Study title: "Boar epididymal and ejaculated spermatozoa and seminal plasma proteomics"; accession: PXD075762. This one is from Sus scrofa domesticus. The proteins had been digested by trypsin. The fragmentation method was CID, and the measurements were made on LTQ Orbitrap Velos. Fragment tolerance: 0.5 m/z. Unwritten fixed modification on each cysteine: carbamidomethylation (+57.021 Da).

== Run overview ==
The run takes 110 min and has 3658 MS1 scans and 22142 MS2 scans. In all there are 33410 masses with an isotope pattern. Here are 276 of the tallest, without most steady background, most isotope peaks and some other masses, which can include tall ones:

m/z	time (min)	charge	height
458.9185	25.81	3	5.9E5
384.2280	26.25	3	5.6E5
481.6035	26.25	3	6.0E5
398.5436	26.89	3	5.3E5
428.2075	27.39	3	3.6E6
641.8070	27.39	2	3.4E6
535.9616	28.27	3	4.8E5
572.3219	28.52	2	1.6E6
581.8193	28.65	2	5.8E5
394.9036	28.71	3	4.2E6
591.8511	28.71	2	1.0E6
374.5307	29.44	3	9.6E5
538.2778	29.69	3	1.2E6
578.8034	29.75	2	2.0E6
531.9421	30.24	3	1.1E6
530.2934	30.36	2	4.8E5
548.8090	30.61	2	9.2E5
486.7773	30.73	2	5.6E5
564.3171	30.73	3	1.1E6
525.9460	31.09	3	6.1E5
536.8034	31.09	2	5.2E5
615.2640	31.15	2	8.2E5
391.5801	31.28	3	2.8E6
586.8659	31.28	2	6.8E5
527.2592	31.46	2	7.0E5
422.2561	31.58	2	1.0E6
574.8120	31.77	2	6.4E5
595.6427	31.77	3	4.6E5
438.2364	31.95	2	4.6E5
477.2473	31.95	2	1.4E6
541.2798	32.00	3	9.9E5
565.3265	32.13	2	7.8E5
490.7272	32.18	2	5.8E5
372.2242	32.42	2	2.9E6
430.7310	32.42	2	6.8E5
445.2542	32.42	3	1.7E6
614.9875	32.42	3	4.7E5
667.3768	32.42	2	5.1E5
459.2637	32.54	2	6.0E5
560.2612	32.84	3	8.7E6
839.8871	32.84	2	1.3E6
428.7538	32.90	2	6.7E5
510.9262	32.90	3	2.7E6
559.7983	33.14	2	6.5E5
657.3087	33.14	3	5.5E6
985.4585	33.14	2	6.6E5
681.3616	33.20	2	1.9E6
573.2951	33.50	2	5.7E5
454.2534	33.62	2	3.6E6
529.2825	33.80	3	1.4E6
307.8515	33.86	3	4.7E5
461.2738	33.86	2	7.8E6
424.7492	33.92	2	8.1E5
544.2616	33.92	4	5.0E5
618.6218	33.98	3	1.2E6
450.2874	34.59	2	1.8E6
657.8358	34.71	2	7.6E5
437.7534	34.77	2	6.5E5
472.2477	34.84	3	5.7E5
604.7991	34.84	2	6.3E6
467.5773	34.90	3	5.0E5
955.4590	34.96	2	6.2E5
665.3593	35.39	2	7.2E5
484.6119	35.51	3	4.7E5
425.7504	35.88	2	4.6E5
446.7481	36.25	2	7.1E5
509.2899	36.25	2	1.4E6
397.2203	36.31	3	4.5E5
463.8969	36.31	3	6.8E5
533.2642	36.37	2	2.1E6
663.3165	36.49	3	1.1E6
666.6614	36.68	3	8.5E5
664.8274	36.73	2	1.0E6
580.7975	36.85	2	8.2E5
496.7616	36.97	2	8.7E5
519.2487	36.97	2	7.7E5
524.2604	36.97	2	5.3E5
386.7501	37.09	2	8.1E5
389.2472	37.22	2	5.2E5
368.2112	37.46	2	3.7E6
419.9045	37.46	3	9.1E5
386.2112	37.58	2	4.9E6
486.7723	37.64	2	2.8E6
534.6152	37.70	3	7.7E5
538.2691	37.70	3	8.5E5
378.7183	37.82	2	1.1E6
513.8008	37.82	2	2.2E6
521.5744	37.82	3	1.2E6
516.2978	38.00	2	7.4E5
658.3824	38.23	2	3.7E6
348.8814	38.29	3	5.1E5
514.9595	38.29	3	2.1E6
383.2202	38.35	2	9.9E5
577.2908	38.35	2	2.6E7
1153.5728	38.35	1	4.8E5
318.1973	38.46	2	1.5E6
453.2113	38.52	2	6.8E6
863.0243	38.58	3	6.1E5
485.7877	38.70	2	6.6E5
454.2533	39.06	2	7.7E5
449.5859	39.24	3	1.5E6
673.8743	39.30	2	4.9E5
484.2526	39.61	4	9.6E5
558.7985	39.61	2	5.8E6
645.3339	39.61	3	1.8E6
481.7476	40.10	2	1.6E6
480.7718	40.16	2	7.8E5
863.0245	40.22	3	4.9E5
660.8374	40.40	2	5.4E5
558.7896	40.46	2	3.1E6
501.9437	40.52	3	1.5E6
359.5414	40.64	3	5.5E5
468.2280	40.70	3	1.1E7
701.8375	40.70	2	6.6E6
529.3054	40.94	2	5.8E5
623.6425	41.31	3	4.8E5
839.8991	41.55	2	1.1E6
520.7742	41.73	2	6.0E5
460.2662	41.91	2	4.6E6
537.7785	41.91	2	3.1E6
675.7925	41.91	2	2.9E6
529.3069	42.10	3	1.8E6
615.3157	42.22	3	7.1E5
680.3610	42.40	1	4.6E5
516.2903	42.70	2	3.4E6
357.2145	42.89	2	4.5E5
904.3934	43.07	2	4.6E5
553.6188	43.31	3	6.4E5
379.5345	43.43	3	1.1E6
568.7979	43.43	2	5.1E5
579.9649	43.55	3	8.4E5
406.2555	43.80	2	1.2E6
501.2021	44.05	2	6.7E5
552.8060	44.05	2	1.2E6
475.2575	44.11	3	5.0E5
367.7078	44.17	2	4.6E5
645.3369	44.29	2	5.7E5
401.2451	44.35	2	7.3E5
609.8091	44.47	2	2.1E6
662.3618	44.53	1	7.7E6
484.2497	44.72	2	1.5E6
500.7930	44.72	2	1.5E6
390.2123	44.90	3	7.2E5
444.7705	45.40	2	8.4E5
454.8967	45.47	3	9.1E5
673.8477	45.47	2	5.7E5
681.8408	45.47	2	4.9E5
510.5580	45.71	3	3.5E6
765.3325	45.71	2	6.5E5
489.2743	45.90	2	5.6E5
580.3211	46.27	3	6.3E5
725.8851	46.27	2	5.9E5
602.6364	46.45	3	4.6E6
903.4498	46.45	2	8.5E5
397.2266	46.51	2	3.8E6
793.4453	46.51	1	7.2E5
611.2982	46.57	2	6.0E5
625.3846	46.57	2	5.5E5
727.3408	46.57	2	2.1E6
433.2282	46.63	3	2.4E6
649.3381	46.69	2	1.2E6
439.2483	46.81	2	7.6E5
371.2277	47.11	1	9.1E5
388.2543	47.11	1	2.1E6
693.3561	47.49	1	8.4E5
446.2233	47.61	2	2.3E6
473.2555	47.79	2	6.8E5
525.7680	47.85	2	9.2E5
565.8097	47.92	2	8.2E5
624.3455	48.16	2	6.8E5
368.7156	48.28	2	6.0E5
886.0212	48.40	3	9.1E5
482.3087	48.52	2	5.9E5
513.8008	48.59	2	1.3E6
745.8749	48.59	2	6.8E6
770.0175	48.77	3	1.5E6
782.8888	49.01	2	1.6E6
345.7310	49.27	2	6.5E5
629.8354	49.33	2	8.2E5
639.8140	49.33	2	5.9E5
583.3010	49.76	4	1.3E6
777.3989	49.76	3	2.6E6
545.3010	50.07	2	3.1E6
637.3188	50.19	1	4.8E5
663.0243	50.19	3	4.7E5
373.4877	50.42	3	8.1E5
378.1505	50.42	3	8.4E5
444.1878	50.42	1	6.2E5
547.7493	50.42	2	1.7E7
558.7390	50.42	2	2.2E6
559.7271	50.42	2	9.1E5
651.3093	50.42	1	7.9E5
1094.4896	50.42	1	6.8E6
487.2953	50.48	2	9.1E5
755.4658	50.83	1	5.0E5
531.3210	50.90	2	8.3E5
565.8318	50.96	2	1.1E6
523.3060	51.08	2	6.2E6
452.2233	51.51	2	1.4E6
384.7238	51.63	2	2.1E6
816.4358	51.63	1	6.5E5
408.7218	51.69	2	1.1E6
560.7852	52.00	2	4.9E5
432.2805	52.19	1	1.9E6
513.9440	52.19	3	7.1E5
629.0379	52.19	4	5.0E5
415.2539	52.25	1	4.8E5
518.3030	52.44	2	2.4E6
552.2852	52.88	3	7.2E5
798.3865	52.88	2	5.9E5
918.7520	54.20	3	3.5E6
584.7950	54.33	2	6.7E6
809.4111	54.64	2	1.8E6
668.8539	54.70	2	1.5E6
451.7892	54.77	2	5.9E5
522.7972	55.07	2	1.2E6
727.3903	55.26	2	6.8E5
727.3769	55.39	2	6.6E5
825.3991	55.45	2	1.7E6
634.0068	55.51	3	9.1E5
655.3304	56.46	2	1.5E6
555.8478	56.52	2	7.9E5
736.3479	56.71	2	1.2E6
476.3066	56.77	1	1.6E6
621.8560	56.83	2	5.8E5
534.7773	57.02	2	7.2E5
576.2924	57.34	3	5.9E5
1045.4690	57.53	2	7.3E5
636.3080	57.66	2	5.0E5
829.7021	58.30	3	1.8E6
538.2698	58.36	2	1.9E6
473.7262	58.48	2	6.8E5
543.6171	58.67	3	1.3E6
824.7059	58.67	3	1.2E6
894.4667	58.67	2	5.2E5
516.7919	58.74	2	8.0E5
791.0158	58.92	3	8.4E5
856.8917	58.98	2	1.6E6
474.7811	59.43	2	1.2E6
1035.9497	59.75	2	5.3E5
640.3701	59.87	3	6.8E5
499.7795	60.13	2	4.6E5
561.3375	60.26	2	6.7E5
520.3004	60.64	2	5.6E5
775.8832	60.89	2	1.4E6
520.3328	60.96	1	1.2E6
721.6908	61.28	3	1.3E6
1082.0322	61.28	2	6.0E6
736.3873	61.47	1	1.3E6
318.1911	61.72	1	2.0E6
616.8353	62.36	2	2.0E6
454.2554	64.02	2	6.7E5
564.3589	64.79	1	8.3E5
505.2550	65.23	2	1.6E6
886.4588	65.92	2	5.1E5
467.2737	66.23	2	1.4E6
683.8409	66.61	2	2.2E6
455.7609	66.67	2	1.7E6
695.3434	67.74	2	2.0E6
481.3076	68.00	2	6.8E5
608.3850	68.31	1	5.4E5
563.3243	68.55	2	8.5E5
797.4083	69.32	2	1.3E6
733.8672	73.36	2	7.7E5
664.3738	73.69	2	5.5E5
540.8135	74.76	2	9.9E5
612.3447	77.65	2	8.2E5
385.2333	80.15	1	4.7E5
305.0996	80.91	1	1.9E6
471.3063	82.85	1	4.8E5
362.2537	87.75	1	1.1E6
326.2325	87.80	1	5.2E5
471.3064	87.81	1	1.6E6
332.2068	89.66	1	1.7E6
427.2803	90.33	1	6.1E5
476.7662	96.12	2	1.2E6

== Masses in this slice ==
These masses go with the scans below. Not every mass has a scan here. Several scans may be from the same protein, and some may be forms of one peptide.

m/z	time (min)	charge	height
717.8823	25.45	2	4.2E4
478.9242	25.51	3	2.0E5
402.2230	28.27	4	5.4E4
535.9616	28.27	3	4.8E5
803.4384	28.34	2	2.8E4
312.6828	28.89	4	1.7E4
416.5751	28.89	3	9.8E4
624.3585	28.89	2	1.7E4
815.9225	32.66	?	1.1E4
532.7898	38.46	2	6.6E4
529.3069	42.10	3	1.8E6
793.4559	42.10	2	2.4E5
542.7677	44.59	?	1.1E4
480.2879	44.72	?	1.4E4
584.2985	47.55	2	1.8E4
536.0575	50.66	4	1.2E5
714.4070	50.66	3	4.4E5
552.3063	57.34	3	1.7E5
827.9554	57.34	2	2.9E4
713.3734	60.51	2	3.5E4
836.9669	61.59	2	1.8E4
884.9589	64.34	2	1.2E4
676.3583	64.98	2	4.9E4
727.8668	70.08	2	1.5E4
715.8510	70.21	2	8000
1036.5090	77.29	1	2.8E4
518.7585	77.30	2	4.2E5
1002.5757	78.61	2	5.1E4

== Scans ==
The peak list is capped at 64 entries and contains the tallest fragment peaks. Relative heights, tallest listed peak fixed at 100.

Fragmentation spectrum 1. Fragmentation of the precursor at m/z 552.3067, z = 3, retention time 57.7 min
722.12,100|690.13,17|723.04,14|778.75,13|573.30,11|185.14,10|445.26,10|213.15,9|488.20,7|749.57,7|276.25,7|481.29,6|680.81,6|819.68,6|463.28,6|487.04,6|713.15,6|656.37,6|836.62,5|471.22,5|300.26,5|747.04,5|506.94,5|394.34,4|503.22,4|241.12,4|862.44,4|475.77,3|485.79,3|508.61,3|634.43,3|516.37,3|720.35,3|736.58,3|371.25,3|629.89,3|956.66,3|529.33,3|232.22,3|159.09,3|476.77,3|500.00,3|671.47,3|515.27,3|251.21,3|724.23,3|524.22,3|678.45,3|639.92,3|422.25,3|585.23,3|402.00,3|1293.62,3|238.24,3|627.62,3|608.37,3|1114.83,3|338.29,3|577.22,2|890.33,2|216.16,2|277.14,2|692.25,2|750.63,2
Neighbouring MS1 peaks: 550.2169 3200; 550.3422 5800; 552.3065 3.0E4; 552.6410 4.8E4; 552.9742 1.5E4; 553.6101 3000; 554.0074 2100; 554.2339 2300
Call: VISKLDYSDFQIVK [very strong]
From: Acylphosphatase-1 (ACYP1, P24540)
What each peak is: 634.43 = y5; 749.57 = y6; 836.62 = y7; 678.45 = y11(2+); 722.12 = y12(2+); 778.75 = y13(2+); 213.15 = b2; 300.26 = b3; 656.37 = b6; 185.14 = a2; 750.63 = y6 iso1

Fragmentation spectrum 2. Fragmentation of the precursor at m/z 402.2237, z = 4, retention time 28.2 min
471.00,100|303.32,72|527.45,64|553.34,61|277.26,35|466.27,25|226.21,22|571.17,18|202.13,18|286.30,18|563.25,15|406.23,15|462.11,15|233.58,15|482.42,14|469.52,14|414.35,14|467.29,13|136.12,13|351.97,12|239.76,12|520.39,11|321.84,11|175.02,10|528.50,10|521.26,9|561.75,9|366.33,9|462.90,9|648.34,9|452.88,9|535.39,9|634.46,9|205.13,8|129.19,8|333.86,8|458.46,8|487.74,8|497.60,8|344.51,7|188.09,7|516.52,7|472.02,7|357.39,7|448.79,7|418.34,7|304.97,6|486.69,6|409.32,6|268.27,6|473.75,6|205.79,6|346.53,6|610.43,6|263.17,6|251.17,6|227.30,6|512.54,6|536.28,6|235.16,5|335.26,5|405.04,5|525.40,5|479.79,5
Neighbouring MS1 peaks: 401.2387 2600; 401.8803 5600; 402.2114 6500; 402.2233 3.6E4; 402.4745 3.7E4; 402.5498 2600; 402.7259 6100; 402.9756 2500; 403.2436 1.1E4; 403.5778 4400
Call: KQERPTSLLSYQR [very strong]
From: Calicin (CCIN, F1ST87)
What each peak is: 175.02 = y1; 303.32 = y2; 466.27 = y3; 553.34 = y4; 277.26 = y4(2+); 333.86 = y5(2+); 129.19 = b2(2+); 414.35 = b7(2+); 471.00 = b8(2+); 527.45 = b9(2+); 571.17 = b10(2+); 535.39 = y4-18; 648.34 = y5-18; 136.12 = immonium Y

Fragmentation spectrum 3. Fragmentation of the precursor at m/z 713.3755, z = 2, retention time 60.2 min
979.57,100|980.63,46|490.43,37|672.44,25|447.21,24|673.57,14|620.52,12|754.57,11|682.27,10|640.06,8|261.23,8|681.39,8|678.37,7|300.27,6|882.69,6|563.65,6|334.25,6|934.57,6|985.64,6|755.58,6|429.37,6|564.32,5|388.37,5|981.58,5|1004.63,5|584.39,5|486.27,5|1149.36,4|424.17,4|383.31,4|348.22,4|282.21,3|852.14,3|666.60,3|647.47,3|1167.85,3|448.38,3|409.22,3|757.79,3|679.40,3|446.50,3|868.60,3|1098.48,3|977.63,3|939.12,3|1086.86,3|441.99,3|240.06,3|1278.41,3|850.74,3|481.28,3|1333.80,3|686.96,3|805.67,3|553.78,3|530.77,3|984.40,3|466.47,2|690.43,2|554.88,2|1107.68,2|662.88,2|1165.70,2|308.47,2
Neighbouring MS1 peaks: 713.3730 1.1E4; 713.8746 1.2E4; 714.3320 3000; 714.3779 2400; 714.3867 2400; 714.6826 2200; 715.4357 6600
Call: SVLM[Oxidation]PPIPLDGDR [strong]
From: Serine/threonine-protein phosphatase with EF-hands (PPEF1, A0A8D1HS82)
What each peak is: 672.44 = y6; 882.69 = y8; 979.57 = y9; 490.43 = y9(2+); 620.52 = y11(2+); 300.27 = b3; 447.21 = b4; 754.57 = b7; 282.21 = b3-18; 429.37 = b4-18; 448.38 = b4 iso1; 755.58 = b7 iso1; 980.63 = y9 iso1

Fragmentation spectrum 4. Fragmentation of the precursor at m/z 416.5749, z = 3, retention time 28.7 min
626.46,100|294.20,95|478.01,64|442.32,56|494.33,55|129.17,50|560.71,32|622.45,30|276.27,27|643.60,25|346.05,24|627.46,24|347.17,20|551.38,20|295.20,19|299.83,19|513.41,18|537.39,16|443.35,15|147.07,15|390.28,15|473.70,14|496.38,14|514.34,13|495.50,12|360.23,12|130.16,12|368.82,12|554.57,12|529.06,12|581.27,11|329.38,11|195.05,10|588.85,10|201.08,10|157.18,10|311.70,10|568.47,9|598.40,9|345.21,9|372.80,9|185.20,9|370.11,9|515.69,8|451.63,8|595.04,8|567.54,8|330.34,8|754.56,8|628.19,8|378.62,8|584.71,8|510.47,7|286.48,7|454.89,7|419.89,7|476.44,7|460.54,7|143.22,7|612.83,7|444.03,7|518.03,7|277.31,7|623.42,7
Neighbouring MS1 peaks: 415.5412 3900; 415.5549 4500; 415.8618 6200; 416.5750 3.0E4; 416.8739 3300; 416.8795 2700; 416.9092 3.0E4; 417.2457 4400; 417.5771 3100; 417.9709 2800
Call: AVRDALKAEFK [very strong]
From: ATP synthase F1 subunit epsilon (A0A8D0X6E8)
What each peak is: 147.07 = y1; 294.20 = y2; 494.33 = y4; 622.45 = y5; 311.70 = y5(2+); 588.85 = y10(2+); 442.32 = b4; 513.41 = b5; 626.46 = b6; 754.56 = b7; 478.01 = b9(2+); 551.38 = b10(2+); 129.17 = y1-18; 143.22 = a2; 276.27 = y2-18 or b8(3+); 443.35 = b4 iso1; 495.50 = y4 iso1; 623.42 = y5 iso1; 627.46 = b6 iso1

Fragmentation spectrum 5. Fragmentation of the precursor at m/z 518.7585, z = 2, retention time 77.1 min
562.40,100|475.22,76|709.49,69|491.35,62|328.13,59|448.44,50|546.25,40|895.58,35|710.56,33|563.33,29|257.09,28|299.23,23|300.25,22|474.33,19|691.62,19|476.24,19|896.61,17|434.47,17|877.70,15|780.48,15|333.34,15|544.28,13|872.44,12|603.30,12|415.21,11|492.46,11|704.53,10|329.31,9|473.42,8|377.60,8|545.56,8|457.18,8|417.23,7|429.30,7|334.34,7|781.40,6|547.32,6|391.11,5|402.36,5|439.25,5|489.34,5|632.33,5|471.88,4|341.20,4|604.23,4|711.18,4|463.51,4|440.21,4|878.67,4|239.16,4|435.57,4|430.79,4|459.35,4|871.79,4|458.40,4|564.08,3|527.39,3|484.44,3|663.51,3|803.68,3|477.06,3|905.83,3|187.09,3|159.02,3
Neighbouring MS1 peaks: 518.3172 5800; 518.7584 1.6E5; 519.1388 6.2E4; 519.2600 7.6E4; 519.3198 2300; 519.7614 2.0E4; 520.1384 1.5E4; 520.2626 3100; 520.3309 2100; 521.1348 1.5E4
Call: [Acetyl]-VDAFAGTWK [very strong]
From: Fatty acid-binding protein, heart (FABP3, O02772)
What each peak is: 333.34 = y2; 434.47 = y3; 491.35 = y4; 562.40 = y5; 709.49 = y6; 780.48 = y7; 895.58 = y8; 448.44 = y8(2+); 257.09 = b2; 328.13 = b3; 475.22 = b4; 546.25 = b5; 603.30 = b6; 704.53 = b7; 417.23 = y3-17; 473.42 = y4-18; 474.33 = y4-17; 544.28 = y5-18; 239.16 = b2-18; 457.18 = b4-18; 872.44 = b8-18; 435.57 = y3 iso1; 476.24 = b4 iso1; 492.46 = y4 iso1; 547.32 = b5 iso1; 563.33 = y5 iso1; 604.23 = b6 iso1; 710.56 = y6 iso1; 781.40 = y7 iso1; 896.61 = y8 iso1

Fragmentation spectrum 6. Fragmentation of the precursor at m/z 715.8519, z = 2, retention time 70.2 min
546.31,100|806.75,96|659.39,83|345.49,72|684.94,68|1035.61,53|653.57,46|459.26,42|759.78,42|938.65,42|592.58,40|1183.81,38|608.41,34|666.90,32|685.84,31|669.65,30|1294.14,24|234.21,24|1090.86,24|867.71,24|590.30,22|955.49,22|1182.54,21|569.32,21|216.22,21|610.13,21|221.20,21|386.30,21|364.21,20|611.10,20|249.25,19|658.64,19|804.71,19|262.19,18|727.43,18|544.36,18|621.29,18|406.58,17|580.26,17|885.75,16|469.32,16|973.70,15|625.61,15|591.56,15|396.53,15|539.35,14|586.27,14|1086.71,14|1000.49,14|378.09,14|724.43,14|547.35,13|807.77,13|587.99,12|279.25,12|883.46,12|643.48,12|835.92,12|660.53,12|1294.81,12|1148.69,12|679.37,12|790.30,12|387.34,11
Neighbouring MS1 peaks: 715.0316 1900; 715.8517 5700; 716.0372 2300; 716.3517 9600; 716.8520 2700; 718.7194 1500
Call: FTFDNFLSNPTK [very strong]
From: Dynein axonemal heavy chain 2 (DNAH2, F1ST22)
What each peak is: 345.49 = y3; 459.26 = y4; 546.31 = y5; 659.39 = y6; 806.75 = y7; 1035.61 = y9; 1182.54 = y10; 249.25 = b2; 1086.71 = b9; 1183.81 = b10; 378.09 = b3-18; 608.41 = b5-17; 955.49 = b8-17; 221.20 = a2; 547.35 = y5 iso1; 660.53 = y6 iso1; 807.77 = y7 iso1

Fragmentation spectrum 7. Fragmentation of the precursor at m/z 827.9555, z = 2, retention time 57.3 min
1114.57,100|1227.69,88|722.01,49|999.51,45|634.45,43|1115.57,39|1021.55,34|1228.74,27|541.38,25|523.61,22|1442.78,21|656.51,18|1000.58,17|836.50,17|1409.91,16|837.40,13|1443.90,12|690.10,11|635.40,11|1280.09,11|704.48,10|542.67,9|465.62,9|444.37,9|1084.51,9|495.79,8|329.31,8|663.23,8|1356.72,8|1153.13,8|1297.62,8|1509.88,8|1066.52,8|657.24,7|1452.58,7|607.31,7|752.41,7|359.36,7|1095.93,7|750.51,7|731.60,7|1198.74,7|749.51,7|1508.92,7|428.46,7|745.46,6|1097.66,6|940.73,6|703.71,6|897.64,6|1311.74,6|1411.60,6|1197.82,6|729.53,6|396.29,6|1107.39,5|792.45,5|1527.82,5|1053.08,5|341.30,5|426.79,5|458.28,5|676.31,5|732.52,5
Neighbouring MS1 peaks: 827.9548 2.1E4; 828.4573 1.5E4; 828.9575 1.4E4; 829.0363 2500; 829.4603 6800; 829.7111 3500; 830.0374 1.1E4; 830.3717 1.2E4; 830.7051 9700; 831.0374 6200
Same neutral mass as scan 1, at another charge and at about the same time. The peaks in common include scan 1's b6, y5, y6, y7 and y12(2+).
Call: VISKLDYSDFQIVK [very strong]
From: Acylphosphatase-1 (ACYP1, P24540)
What each peak is: 359.36 = y3; 634.45 = y5; 749.51 = y6; 836.50 = y7; 999.51 = y8; 1114.57 = y9; 1227.69 = y10; 1442.78 = y12; 722.01 = y12(2+); 428.46 = b4; 541.38 = b5; 656.51 = b6; 1021.55 = b9; 1409.91 = b12; 1508.92 = b13; 341.30 = y3-18; 635.40 = y5 iso1; 1000.58 = y8 iso1; 1115.57 = y9 iso1; 1228.74 = y10 iso1; 1443.90 = y12 iso1; 1509.88 = b13 iso1

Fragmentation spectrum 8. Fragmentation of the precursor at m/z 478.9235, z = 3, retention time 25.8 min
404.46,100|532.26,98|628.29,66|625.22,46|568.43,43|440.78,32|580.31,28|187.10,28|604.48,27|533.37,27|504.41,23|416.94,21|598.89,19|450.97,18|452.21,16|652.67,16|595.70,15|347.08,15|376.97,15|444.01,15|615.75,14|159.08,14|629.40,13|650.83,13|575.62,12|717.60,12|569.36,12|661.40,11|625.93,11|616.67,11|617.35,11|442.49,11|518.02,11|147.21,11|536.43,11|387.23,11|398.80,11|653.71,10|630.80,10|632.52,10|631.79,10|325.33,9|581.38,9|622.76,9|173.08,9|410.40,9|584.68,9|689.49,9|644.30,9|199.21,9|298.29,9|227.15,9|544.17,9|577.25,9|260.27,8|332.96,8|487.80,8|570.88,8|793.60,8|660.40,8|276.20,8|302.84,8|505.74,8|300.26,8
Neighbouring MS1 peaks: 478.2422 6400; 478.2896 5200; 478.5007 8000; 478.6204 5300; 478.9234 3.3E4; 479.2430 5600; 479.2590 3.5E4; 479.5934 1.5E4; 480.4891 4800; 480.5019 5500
Call: DALKAEFKANAEK [very strong]
From: ATP synthase F1 subunit epsilon (A0A8D0X6E8)
What each peak is: 147.21 = y1; 276.20 = y2; 347.08 = y3; 532.26 = y5; 404.46 = y7(2+); 504.41 = y9(2+); 568.43 = y10(2+); 625.22 = y11(2+); 440.78 = y12(3+); 187.10 = b2; 300.26 = b3; 628.29 = b6; 487.80 = b9(2+); 580.31 = b11(2+); 159.08 = a2; 533.37 = y5 iso1; 629.40 = b6 iso1

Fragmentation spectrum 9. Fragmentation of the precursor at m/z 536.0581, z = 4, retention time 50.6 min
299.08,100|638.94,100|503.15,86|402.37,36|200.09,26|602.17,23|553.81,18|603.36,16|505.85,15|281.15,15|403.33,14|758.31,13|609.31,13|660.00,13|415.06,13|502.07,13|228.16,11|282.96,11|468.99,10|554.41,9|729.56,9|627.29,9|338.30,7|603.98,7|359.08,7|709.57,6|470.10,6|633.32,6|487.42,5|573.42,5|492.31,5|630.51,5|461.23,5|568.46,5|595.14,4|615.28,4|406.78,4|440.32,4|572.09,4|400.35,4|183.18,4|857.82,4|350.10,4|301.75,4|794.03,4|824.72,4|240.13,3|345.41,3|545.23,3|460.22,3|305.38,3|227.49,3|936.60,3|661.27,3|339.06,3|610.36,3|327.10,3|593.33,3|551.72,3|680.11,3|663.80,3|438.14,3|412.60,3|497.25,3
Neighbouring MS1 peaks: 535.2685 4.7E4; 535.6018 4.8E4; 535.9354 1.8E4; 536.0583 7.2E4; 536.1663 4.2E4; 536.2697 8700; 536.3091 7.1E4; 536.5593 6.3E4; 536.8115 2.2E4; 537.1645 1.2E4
Call: NLAEKAPVLVNAAVTYSKPR [very strong]
From: ATP synthase F(0) complex subunit g, mitochondrial (ATP5MG, A0A287A725)
What each peak is: 400.35 = y3; 553.81 = y10(2+); 402.37 = y11(3+); 660.00 = y12(2+); 709.57 = y13(2+); 758.31 = y14(2+); 505.85 = y14(3+); 638.94 = y18(3+); 228.16 = b2; 299.08 = b3; 627.29 = b6; 936.60 = b9; 468.99 = b9(2+); 281.15 = b3-18; 200.09 = a2; 602.17 = b12-18(2+) or b12-17(2+); 609.31 = b6-18 or y17-18(3+)

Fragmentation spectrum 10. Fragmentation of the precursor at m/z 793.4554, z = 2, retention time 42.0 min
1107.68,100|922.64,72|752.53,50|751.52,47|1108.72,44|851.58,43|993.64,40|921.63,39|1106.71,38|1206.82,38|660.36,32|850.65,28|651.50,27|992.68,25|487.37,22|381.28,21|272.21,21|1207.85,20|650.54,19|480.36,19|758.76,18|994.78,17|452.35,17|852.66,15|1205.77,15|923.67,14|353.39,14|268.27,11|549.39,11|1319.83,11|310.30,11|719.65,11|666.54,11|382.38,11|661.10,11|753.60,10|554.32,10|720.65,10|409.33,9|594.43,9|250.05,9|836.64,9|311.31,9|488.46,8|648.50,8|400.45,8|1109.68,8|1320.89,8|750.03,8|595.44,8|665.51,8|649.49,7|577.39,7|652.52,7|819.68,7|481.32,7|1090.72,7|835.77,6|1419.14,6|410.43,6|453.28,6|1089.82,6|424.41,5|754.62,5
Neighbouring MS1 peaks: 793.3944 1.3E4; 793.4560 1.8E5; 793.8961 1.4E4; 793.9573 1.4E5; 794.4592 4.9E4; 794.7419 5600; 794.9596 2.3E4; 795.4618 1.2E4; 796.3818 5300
Against scan 9, this peptide measures about 555.31 Da lighter. Shared peaks include that scan's y3 and y12(2+). Moved by the same mass: that scan's b9 to 381.28 (b4 here).
Call: APVLVNAAVTYSKPR [very strong]
From: ATP synthase F(0) complex subunit g, mitochondrial (ATP5MG, A0A287A725)
What each peak is: 272.21 = y2; 400.45 = y3; 487.37 = y4; 650.54 = y5; 751.52 = y6; 850.65 = y7; 921.63 = y8; 992.68 = y9; 1106.71 = y10; 1205.77 = y11; 660.36 = y12(2+); 268.27 = b3; 381.28 = b4; 480.36 = b5; 594.43 = b6; 665.51 = b7; 835.77 = b9; 1089.82 = y10-17; 577.39 = b6-17; 648.50 = b7-17; 353.39 = a4; 452.35 = a5 or y8-18(2+); 481.32 = b5 iso1; 488.46 = y4 iso1

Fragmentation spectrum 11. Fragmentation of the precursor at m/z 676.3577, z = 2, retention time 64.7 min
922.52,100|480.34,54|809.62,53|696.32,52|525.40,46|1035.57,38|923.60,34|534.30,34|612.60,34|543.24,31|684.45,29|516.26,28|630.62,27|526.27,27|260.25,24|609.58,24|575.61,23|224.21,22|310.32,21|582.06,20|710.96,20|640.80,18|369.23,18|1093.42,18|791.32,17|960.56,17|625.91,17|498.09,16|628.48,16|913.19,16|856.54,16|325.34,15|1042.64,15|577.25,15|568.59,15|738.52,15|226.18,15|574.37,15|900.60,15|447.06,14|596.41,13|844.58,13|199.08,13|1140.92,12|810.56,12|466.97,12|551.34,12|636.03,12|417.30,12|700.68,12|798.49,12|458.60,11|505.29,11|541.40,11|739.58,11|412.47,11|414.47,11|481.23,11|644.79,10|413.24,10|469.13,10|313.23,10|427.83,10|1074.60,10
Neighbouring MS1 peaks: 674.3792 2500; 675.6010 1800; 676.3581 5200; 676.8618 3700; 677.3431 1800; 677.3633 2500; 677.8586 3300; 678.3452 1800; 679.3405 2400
Call: [Acetyl]-SGDKLLSELGYK [very strong]
From: Testis-specific serine/threonine-protein kinase 6 (TSSK6, F1S6Q0)
What each peak is: 310.32 = y2; 480.34 = y4; 609.58 = y5; 696.32 = y6; 809.62 = y7; 922.52 = y8; 543.24 = b5; 1042.64 = b10; 525.40 = b5-18; 481.23 = y4 iso1; 810.56 = y7 iso1; 923.60 = y8 iso1

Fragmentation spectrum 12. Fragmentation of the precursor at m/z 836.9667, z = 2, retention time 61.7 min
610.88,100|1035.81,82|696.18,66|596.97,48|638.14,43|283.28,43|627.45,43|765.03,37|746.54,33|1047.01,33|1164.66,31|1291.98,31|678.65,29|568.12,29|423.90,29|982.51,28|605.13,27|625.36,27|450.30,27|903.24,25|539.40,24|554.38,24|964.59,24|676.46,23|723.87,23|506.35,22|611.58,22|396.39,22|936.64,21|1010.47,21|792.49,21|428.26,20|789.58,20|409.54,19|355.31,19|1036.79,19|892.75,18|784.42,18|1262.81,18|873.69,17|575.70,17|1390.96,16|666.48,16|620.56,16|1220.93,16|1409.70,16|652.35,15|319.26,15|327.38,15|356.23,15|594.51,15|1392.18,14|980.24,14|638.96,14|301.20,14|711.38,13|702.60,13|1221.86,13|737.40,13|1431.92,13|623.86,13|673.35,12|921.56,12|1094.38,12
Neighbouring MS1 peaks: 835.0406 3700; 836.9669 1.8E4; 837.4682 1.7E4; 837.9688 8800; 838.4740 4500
Call: NLAEKAPVLVNAAVTY [very strong]
From: ATP synthase F(0) complex subunit g, mitochondrial (ATP5MG, A0A287A725)
What each peak is: 283.28 = y2; 737.40 = y7; 1047.01 = y10; 623.86 = y12(2+); 723.87 = y14(2+); 428.26 = b4; 627.45 = b6; 936.64 = b9; 1035.81 = b10; 575.70 = b11(2+); 1220.93 = b12; 610.88 = b12(2+); 1291.98 = b13; 1390.96 = b14; 696.18 = b14(2+); 746.54 = b15(2+); 506.35 = y5-18; 539.40 = b5-17; 1036.79 = b10 iso1; 1221.86 = b12 iso1

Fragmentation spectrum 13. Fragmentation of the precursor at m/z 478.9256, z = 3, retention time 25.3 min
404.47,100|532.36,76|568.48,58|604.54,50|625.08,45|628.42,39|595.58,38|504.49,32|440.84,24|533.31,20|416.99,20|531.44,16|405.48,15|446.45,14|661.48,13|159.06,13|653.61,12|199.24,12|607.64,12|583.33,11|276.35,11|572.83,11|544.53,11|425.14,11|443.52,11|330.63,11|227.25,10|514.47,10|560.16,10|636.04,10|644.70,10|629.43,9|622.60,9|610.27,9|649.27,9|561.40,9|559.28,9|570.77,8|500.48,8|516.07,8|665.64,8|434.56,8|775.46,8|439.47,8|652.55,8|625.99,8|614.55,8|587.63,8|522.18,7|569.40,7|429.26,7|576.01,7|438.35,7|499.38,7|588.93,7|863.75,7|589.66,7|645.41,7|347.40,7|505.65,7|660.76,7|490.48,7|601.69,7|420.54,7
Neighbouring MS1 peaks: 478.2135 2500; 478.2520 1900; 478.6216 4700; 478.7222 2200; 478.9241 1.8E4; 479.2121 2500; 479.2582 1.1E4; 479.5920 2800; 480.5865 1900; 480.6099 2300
Same precursor as scan 8. The peaks in common include that scan's y2, y3, y5, y7(2+), y9(2+), y10(2+), y11(2+) and y12(3+).
Call: DALKAEFKANAEK [very strong]
From: ATP synthase F1 subunit epsilon (A0A8D0X6E8)
What each peak is: 276.35 = y2; 347.40 = y3; 532.36 = y5; 404.47 = y7(2+); 504.49 = y9(2+); 568.48 = y10(2+); 625.08 = y11(2+); 440.84 = y12(3+); 499.38 = b5; 628.42 = b6; 775.46 = b7; 636.04 = b12-18(2+); 159.06 = a2; 533.31 = y5 iso1; 629.43 = b6 iso1

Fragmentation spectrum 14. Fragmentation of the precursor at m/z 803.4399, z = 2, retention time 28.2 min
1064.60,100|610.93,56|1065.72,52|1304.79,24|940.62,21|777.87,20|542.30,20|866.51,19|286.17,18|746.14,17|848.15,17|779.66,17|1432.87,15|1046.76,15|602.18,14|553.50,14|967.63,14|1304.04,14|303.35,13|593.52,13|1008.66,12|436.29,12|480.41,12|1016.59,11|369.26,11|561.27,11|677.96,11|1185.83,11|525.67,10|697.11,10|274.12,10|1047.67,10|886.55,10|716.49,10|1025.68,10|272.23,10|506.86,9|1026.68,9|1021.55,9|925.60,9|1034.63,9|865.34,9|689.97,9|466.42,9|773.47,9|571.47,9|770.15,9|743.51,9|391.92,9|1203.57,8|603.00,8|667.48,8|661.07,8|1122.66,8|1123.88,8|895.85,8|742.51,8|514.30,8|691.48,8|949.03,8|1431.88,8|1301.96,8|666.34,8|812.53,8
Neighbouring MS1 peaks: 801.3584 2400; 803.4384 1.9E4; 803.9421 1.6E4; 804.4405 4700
Same neutral mass as scan 2, at another charge and at about the same time. Shared peaks include that scan's y2, y3 and y4.
Call: KQERPTSLLSYQR [very strong]
From: Calicin (CCIN, F1ST87)
What each peak is: 303.35 = y2; 466.42 = y3; 553.50 = y4; 666.34 = y5; 779.66 = y6; 866.51 = y7; 967.63 = y8; 1064.60 = y9; 610.93 = y10(2+); 542.30 = b4; 940.62 = b8; 1431.88 = b12; 286.17 = y2-17; 1046.76 = y9-18; 369.26 = b3-17; 1122.66 = b10-18; 514.30 = a4; 1047.67 = y9-18 iso1; 1065.72 = y9 iso1

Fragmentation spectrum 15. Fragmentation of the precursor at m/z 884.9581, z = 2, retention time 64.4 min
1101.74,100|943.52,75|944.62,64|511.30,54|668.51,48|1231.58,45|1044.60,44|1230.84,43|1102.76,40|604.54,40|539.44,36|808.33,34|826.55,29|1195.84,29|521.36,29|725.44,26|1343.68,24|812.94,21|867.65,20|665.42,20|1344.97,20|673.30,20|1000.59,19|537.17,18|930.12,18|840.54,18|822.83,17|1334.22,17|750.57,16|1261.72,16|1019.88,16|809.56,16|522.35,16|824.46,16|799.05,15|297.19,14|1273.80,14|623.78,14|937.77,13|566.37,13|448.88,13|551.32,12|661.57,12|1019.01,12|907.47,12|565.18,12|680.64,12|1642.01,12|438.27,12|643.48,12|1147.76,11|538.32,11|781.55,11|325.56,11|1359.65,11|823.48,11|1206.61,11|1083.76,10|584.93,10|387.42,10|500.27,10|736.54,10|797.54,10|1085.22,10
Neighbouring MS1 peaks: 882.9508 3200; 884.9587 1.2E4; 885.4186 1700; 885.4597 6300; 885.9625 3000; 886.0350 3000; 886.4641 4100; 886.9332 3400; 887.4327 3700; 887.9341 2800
Call: [Gln->pyro-Glu]-QWKIEGTPLETVQEK [very strong]
From: NADH dehydrogenase [ubiquinone] 1 beta subcomplex subunit 3 (NDUFB3, A0A8D0INK7)
What each peak is: 604.54 = y5; 943.52 = y8; 1044.60 = y9; 1101.74 = y10; 1230.84 = y11; 1343.68 = y12; 736.54 = y13(2+); 539.44 = b4; 668.51 = b5; 725.44 = b6; 826.55 = b7; 387.42 = y3-17; 1083.76 = y10-18; 521.36 = b4-18; 1147.76 = b10-18; 1102.76 = y10 iso1

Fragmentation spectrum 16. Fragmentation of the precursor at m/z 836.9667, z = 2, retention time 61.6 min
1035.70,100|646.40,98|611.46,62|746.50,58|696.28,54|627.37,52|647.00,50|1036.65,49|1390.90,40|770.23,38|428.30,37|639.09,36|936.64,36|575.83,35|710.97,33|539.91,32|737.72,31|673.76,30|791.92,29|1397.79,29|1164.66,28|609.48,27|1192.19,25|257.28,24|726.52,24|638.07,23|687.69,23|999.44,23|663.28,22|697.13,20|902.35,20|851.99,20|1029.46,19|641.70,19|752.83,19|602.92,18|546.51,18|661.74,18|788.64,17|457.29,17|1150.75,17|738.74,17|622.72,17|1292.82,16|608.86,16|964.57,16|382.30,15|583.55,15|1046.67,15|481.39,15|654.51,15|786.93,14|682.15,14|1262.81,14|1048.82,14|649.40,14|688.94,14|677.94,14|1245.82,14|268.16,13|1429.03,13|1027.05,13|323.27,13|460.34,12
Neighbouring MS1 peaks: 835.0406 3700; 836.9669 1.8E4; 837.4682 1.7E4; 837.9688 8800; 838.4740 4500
Same precursor as scan 12 and at about the same time. The peaks in common include scan 12's b4, b6, b9, b10, b14, b14(2+), b15(2+) and y10.
Call: NLAEKAPVLVNAAVTY [very strong]
From: ATP synthase F(0) complex subunit g, mitochondrial (ATP5MG, A0A287A725)
What each peak is: 382.30 = y3; 1046.67 = y10; 1245.82 = y12; 428.30 = b4; 627.37 = b6; 936.64 = b9; 1035.70 = b10; 646.40 = b13(2+); 1390.90 = b14; 696.28 = b14(2+); 746.50 = b15(2+); 609.48 = b6-18; 1036.65 = b10 iso1

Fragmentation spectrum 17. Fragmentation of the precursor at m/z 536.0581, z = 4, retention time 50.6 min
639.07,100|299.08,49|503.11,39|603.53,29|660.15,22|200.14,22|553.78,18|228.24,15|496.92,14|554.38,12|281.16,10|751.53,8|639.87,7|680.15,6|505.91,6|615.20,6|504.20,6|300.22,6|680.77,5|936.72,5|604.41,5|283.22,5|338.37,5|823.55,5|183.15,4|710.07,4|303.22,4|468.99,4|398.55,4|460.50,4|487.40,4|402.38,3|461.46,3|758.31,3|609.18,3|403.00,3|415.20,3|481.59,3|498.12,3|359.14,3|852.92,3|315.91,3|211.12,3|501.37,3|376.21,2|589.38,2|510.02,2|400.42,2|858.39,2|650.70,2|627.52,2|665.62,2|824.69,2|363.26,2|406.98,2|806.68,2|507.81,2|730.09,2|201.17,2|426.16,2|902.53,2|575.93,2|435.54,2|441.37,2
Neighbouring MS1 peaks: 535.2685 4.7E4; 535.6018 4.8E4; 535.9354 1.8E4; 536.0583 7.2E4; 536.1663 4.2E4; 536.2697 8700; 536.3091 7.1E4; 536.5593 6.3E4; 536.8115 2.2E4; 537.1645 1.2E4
The same precursor as scan 9 and at about the same time. Shared peaks include that scan's b2, b3, b6, b9, y3, y10(2+), y12(2+) and y18(3+).
Call: NLAEKAPVLVNAAVTYSKPR [very strong]
From: ATP synthase F(0) complex subunit g, mitochondrial (ATP5MG, A0A287A725)
What each peak is: 400.42 = y3; 487.40 = y4; 751.53 = y6; 496.92 = y9(2+); 553.78 = y10(2+); 603.53 = y11(2+); 660.15 = y12(2+); 639.07 = y18(3+); 228.24 = b2; 299.08 = b3; 627.52 = b6; 823.55 = b8; 936.72 = b9; 281.16 = b3-18; 200.14 = a2; 824.69 = b8 iso1

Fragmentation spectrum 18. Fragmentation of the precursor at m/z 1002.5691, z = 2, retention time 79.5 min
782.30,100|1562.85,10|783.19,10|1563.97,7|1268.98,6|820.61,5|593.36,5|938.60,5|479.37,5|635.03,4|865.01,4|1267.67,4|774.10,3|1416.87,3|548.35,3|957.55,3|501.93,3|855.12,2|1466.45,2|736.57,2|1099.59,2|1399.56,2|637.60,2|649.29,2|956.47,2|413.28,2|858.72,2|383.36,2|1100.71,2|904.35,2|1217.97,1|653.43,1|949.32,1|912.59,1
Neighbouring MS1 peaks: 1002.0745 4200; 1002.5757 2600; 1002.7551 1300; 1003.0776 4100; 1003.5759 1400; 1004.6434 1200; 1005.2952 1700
Call: VELVPPTPAEIPTAIQ[Deamidated]SLK [very weak]
From: ATP synthase F(0) complex subunit g, mitochondrial (ATP5MG, A0A287A725), if the peptide is right
What each peak is: 858.72 = y8; 1268.98 = y12; 635.03 = y12(2+); 782.30 = y15(2+); 736.57 = b7

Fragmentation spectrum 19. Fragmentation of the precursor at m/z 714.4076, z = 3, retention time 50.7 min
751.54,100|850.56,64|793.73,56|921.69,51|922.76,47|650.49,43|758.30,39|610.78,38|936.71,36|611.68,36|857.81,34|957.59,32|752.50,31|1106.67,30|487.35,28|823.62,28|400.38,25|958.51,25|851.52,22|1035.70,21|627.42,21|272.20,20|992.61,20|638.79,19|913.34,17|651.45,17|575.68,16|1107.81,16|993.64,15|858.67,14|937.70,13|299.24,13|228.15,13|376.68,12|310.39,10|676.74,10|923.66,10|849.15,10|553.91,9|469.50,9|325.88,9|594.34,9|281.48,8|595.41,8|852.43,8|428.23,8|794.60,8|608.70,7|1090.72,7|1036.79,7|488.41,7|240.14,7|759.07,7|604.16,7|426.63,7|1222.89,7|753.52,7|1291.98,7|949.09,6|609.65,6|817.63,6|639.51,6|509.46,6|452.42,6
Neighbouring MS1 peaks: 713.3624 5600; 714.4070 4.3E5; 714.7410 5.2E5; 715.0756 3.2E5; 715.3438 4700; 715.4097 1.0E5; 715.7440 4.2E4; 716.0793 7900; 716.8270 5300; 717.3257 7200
The same neutral mass as scan 9, in a different charge state and at about the same time. The peaks in common include scan 9's b2, b3, b6, b9, y3, y10(2+), y14(2+) and y18(3+).
Call: NLAEKAPVLVNAAVTYSKPR [very strong]
From: ATP synthase F(0) complex subunit g, mitochondrial (ATP5MG, A0A287A725)
What each peak is: 272.20 = y2; 400.38 = y3; 487.35 = y4; 650.49 = y5; 325.88 = y5(2+); 751.54 = y6; 850.56 = y7; 921.69 = y8; 992.61 = y9; 1106.67 = y10; 553.91 = y10(2+); 758.30 = y14(2+); 793.73 = y15(2+); 857.81 = y16(2+); 957.59 = y18(2+); 638.79 = y18(3+); 676.74 = y19(3+); 228.15 = b2; 299.24 = b3; 428.23 = b4; 627.42 = b6; 823.62 = b8; 936.71 = b9; 1035.70 = b10; 575.68 = b11(2+); 610.78 = b12(2+); 1291.98 = b13; 913.34 = y17-18(2+); 509.46 = b10-18(2+); 488.41 = y4 iso1; 651.45 = y5 iso1; 752.50 = y6 iso1; 851.52 = y7 iso1; 937.70 = b9 iso1; 993.64 = y9 iso1; 1036.79 = b10 iso1; 1107.81 = y10 iso1

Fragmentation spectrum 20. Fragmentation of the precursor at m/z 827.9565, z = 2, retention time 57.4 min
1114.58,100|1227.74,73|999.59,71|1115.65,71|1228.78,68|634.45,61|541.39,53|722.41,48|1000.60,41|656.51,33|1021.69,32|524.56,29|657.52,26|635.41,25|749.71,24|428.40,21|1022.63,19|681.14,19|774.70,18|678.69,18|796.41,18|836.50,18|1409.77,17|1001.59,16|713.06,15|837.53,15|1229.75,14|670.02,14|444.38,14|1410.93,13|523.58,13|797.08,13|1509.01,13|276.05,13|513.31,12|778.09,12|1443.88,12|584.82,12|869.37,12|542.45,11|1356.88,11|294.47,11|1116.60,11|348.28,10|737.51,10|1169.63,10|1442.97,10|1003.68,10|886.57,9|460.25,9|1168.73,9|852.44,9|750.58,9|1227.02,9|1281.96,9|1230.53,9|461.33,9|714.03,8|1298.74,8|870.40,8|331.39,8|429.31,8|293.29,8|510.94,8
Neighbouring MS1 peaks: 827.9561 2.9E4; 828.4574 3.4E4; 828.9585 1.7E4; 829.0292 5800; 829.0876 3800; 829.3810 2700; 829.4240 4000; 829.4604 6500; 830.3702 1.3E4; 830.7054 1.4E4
The same neutral mass as scan 1, in a different charge state and at about the same time. Recurring here: scan 1's b6, y5, y7 and y11(2+).
Call: VISKLDYSDFQIVK [very strong]
From: Acylphosphatase-1 (ACYP1, P24540)
What each peak is: 634.45 = y5; 836.50 = y7; 999.59 = y8; 1114.58 = y9; 1227.74 = y10; 678.69 = y11(2+); 1442.97 = y12; 428.40 = b4; 541.39 = b5; 656.51 = b6; 1021.69 = b9; 1168.73 = b10; 1409.77 = b12; 1509.01 = b13; 524.56 = b5-17; 1003.68 = b9-18; 429.31 = b4 iso1; 542.45 = b5 iso1; 635.41 = y5 iso1; 1000.60 = y8 iso1; 1022.63 = b9 iso1; 1115.65 = y9 iso1; 1228.78 = y10 iso1; 1410.93 = b12 iso1

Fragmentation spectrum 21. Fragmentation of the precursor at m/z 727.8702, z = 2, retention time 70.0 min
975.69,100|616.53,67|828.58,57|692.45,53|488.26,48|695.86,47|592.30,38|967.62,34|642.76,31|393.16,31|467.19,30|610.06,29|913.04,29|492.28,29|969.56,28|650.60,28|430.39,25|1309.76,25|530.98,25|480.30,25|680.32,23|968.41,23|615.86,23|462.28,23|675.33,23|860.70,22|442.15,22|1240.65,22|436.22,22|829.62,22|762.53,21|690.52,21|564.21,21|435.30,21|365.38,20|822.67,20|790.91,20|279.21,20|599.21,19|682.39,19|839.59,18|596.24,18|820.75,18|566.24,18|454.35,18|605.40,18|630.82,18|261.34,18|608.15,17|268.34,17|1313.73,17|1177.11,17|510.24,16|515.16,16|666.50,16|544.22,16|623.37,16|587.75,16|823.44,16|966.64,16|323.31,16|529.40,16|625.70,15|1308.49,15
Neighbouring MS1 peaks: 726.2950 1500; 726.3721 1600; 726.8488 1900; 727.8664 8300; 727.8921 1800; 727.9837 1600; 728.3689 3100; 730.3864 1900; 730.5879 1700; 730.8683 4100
Call: N[Deamidated]YNSFVLQNLNK [strong]; or NYN[Deamidated]SFVLQNLNK [very weak]
The peaks do not settle the modification site.
From: Calicin (CCIN, F1ST87)
What each peak is (best match): 261.34 = y2; 488.26 = y4; 616.53 = y5; 828.58 = y7; 975.69 = y8; 279.21 = b2; 393.16 = b3; 480.30 = b4; 839.59 = b7; 967.62 = b8; 462.28 = b4-18; 365.38 = a3 or y6(2+); 829.62 = y7 iso1

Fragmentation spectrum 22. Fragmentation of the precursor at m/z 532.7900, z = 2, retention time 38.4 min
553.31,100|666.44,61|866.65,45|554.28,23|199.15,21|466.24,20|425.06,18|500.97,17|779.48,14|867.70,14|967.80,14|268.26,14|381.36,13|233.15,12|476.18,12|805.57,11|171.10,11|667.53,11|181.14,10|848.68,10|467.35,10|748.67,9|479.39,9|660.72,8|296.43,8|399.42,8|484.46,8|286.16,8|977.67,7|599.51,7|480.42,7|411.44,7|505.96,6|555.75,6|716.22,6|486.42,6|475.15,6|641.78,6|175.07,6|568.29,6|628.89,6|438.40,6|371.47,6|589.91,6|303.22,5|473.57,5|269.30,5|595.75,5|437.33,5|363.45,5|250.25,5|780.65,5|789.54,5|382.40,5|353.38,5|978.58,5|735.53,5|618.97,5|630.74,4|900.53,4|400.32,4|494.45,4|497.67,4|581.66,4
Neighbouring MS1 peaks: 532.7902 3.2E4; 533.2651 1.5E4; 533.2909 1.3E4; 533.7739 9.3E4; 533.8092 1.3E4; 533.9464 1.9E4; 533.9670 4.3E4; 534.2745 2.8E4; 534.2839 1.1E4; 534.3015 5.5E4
Relative to scan 14, the neutral mass is about 541.30 Da lighter. Shared peaks include scan 14's y2, y3, y4, y5, y6 and y7.
Call: PTSLLSYQR [very strong]
From: Calicin (CCIN, F1ST87)
What each peak is: 175.07 = y1; 303.22 = y2; 466.24 = y3; 553.31 = y4; 666.44 = y5; 779.48 = y6; 866.65 = y7; 484.46 = y8(2+); 199.15 = b2; 599.51 = b6; 181.14 = b2-18; 171.10 = a2; 268.26 = b3-18 or y4-18(2+); 381.36 = y6-18(2+) or b4-18; 554.28 = y4 iso1; 667.53 = y5 iso1; 780.65 = y6 iso1; 867.70 = y7 iso1

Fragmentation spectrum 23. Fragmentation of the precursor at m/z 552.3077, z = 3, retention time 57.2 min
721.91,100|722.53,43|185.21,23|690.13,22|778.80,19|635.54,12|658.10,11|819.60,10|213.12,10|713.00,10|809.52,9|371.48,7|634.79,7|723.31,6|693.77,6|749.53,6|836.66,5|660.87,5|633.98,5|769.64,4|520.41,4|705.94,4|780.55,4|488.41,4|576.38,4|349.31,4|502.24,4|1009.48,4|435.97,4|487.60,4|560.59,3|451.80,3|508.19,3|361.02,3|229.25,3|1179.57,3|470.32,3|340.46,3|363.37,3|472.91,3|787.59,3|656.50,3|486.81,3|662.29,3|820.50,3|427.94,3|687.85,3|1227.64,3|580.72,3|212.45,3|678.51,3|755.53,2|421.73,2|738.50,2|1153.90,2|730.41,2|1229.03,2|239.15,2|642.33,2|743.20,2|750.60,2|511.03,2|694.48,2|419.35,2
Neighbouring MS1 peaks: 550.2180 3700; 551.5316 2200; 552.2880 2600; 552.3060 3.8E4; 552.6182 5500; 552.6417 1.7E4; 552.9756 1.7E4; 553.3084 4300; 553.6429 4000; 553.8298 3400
Same neutral mass as scan 20, at another charge and at about the same time. Shared peaks include that scan's b6, y7, y10 and y11(2+).
Call: VISKLDYSDFQIVK [very strong]
From: Acylphosphatase-1 (ACYP1, P24540)
What each peak is: 487.60 = y4; 749.53 = y6; 836.66 = y7; 1227.64 = y10; 678.51 = y11(2+); 721.91 = y12(2+); 778.80 = y13(2+); 213.12 = b2; 656.50 = b6; 819.60 = b7; 229.25 = y2-17; 713.00 = y12-18(2+); 185.21 = a2; 750.60 = y6 iso1; 820.50 = b7 iso1

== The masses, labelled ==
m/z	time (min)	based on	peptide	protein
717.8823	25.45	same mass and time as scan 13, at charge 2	DALKAEFKANAEK	ATP synthase F1 subunit epsilon (A0A8D0X6E8)
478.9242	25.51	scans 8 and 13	DALKAEFKANAEK	ATP synthase F1 subunit epsilon (A0A8D0X6E8)
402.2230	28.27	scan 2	KQERPTSLLSYQR	CCIN
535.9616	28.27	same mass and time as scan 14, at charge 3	KQERPTSLLSYQR	CCIN
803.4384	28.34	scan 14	KQERPTSLLSYQR	CCIN
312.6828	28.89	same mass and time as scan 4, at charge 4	AVRDALKAEFK	ATP synthase F1 subunit epsilon (A0A8D0X6E8)
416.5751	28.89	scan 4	AVRDALKAEFK	ATP synthase F1 subunit epsilon (A0A8D0X6E8)
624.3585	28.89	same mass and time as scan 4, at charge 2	AVRDALKAEFK	ATP synthase F1 subunit epsilon (A0A8D0X6E8)
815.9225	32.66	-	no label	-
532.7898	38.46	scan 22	PTSLLSYQR	CCIN
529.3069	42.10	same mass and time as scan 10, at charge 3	APVLVNAAVTYSKPR	ATP5MG
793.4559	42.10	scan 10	APVLVNAAVTYSKPR	ATP5MG
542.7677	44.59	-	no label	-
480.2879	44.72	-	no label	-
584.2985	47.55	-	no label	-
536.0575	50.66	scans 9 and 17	NLAEKAPVLVNAAVTYSKPR	ATP5MG
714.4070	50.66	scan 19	NLAEKAPVLVNAAVTYSKPR	ATP5MG
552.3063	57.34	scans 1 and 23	VISKLDYSDFQIVK	ACYP1
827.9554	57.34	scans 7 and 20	VISKLDYSDFQIVK	ACYP1
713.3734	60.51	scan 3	SVLM[Oxidation]PPIPLDGDR	PPEF1
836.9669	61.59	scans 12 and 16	NLAEKAPVLVNAAVTY	ATP5MG
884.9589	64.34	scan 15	[Gln->pyro-Glu]-QWKIEGTPLETVQEK	NDUFB3
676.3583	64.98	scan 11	[Acetyl]-SGDKLLSELGYK	TSSK6
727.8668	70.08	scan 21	N[Deamidated]YNSFVLQNLNK (site uncertain)	CCIN
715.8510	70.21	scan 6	FTFDNFLSNPTK	DNAH2
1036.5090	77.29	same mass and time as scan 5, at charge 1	[Acetyl]-VDAFAGTWK	FABP3
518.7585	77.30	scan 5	[Acetyl]-VDAFAGTWK	FABP3
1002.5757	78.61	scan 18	VELVPPTPAEIPTAIQ[Deamidated]SLK (only a guess)	ATP5MG, if the peptide is right

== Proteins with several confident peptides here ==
- Scans 2, 14, 21 and 22: 3 peptides of Calicin (CCIN, F1ST87). These scans cover residues 9-20 and 261-273 of its 588 residues.
- Scans 4, 8 and 13: 2 peptides of ATP synthase F1 subunit epsilon (A0A8D0X6E8). These scans cover residues 113-128 of its 142 residues.
- Scans 9, 10, 12, 16, 17 and 19: 3 peptides of ATP synthase F(0) complex subunit g, mitochondrial (ATP5MG, A0A287A725). These scans cover residues 7-26 of its 108 residues. Scan 18 may belong here too.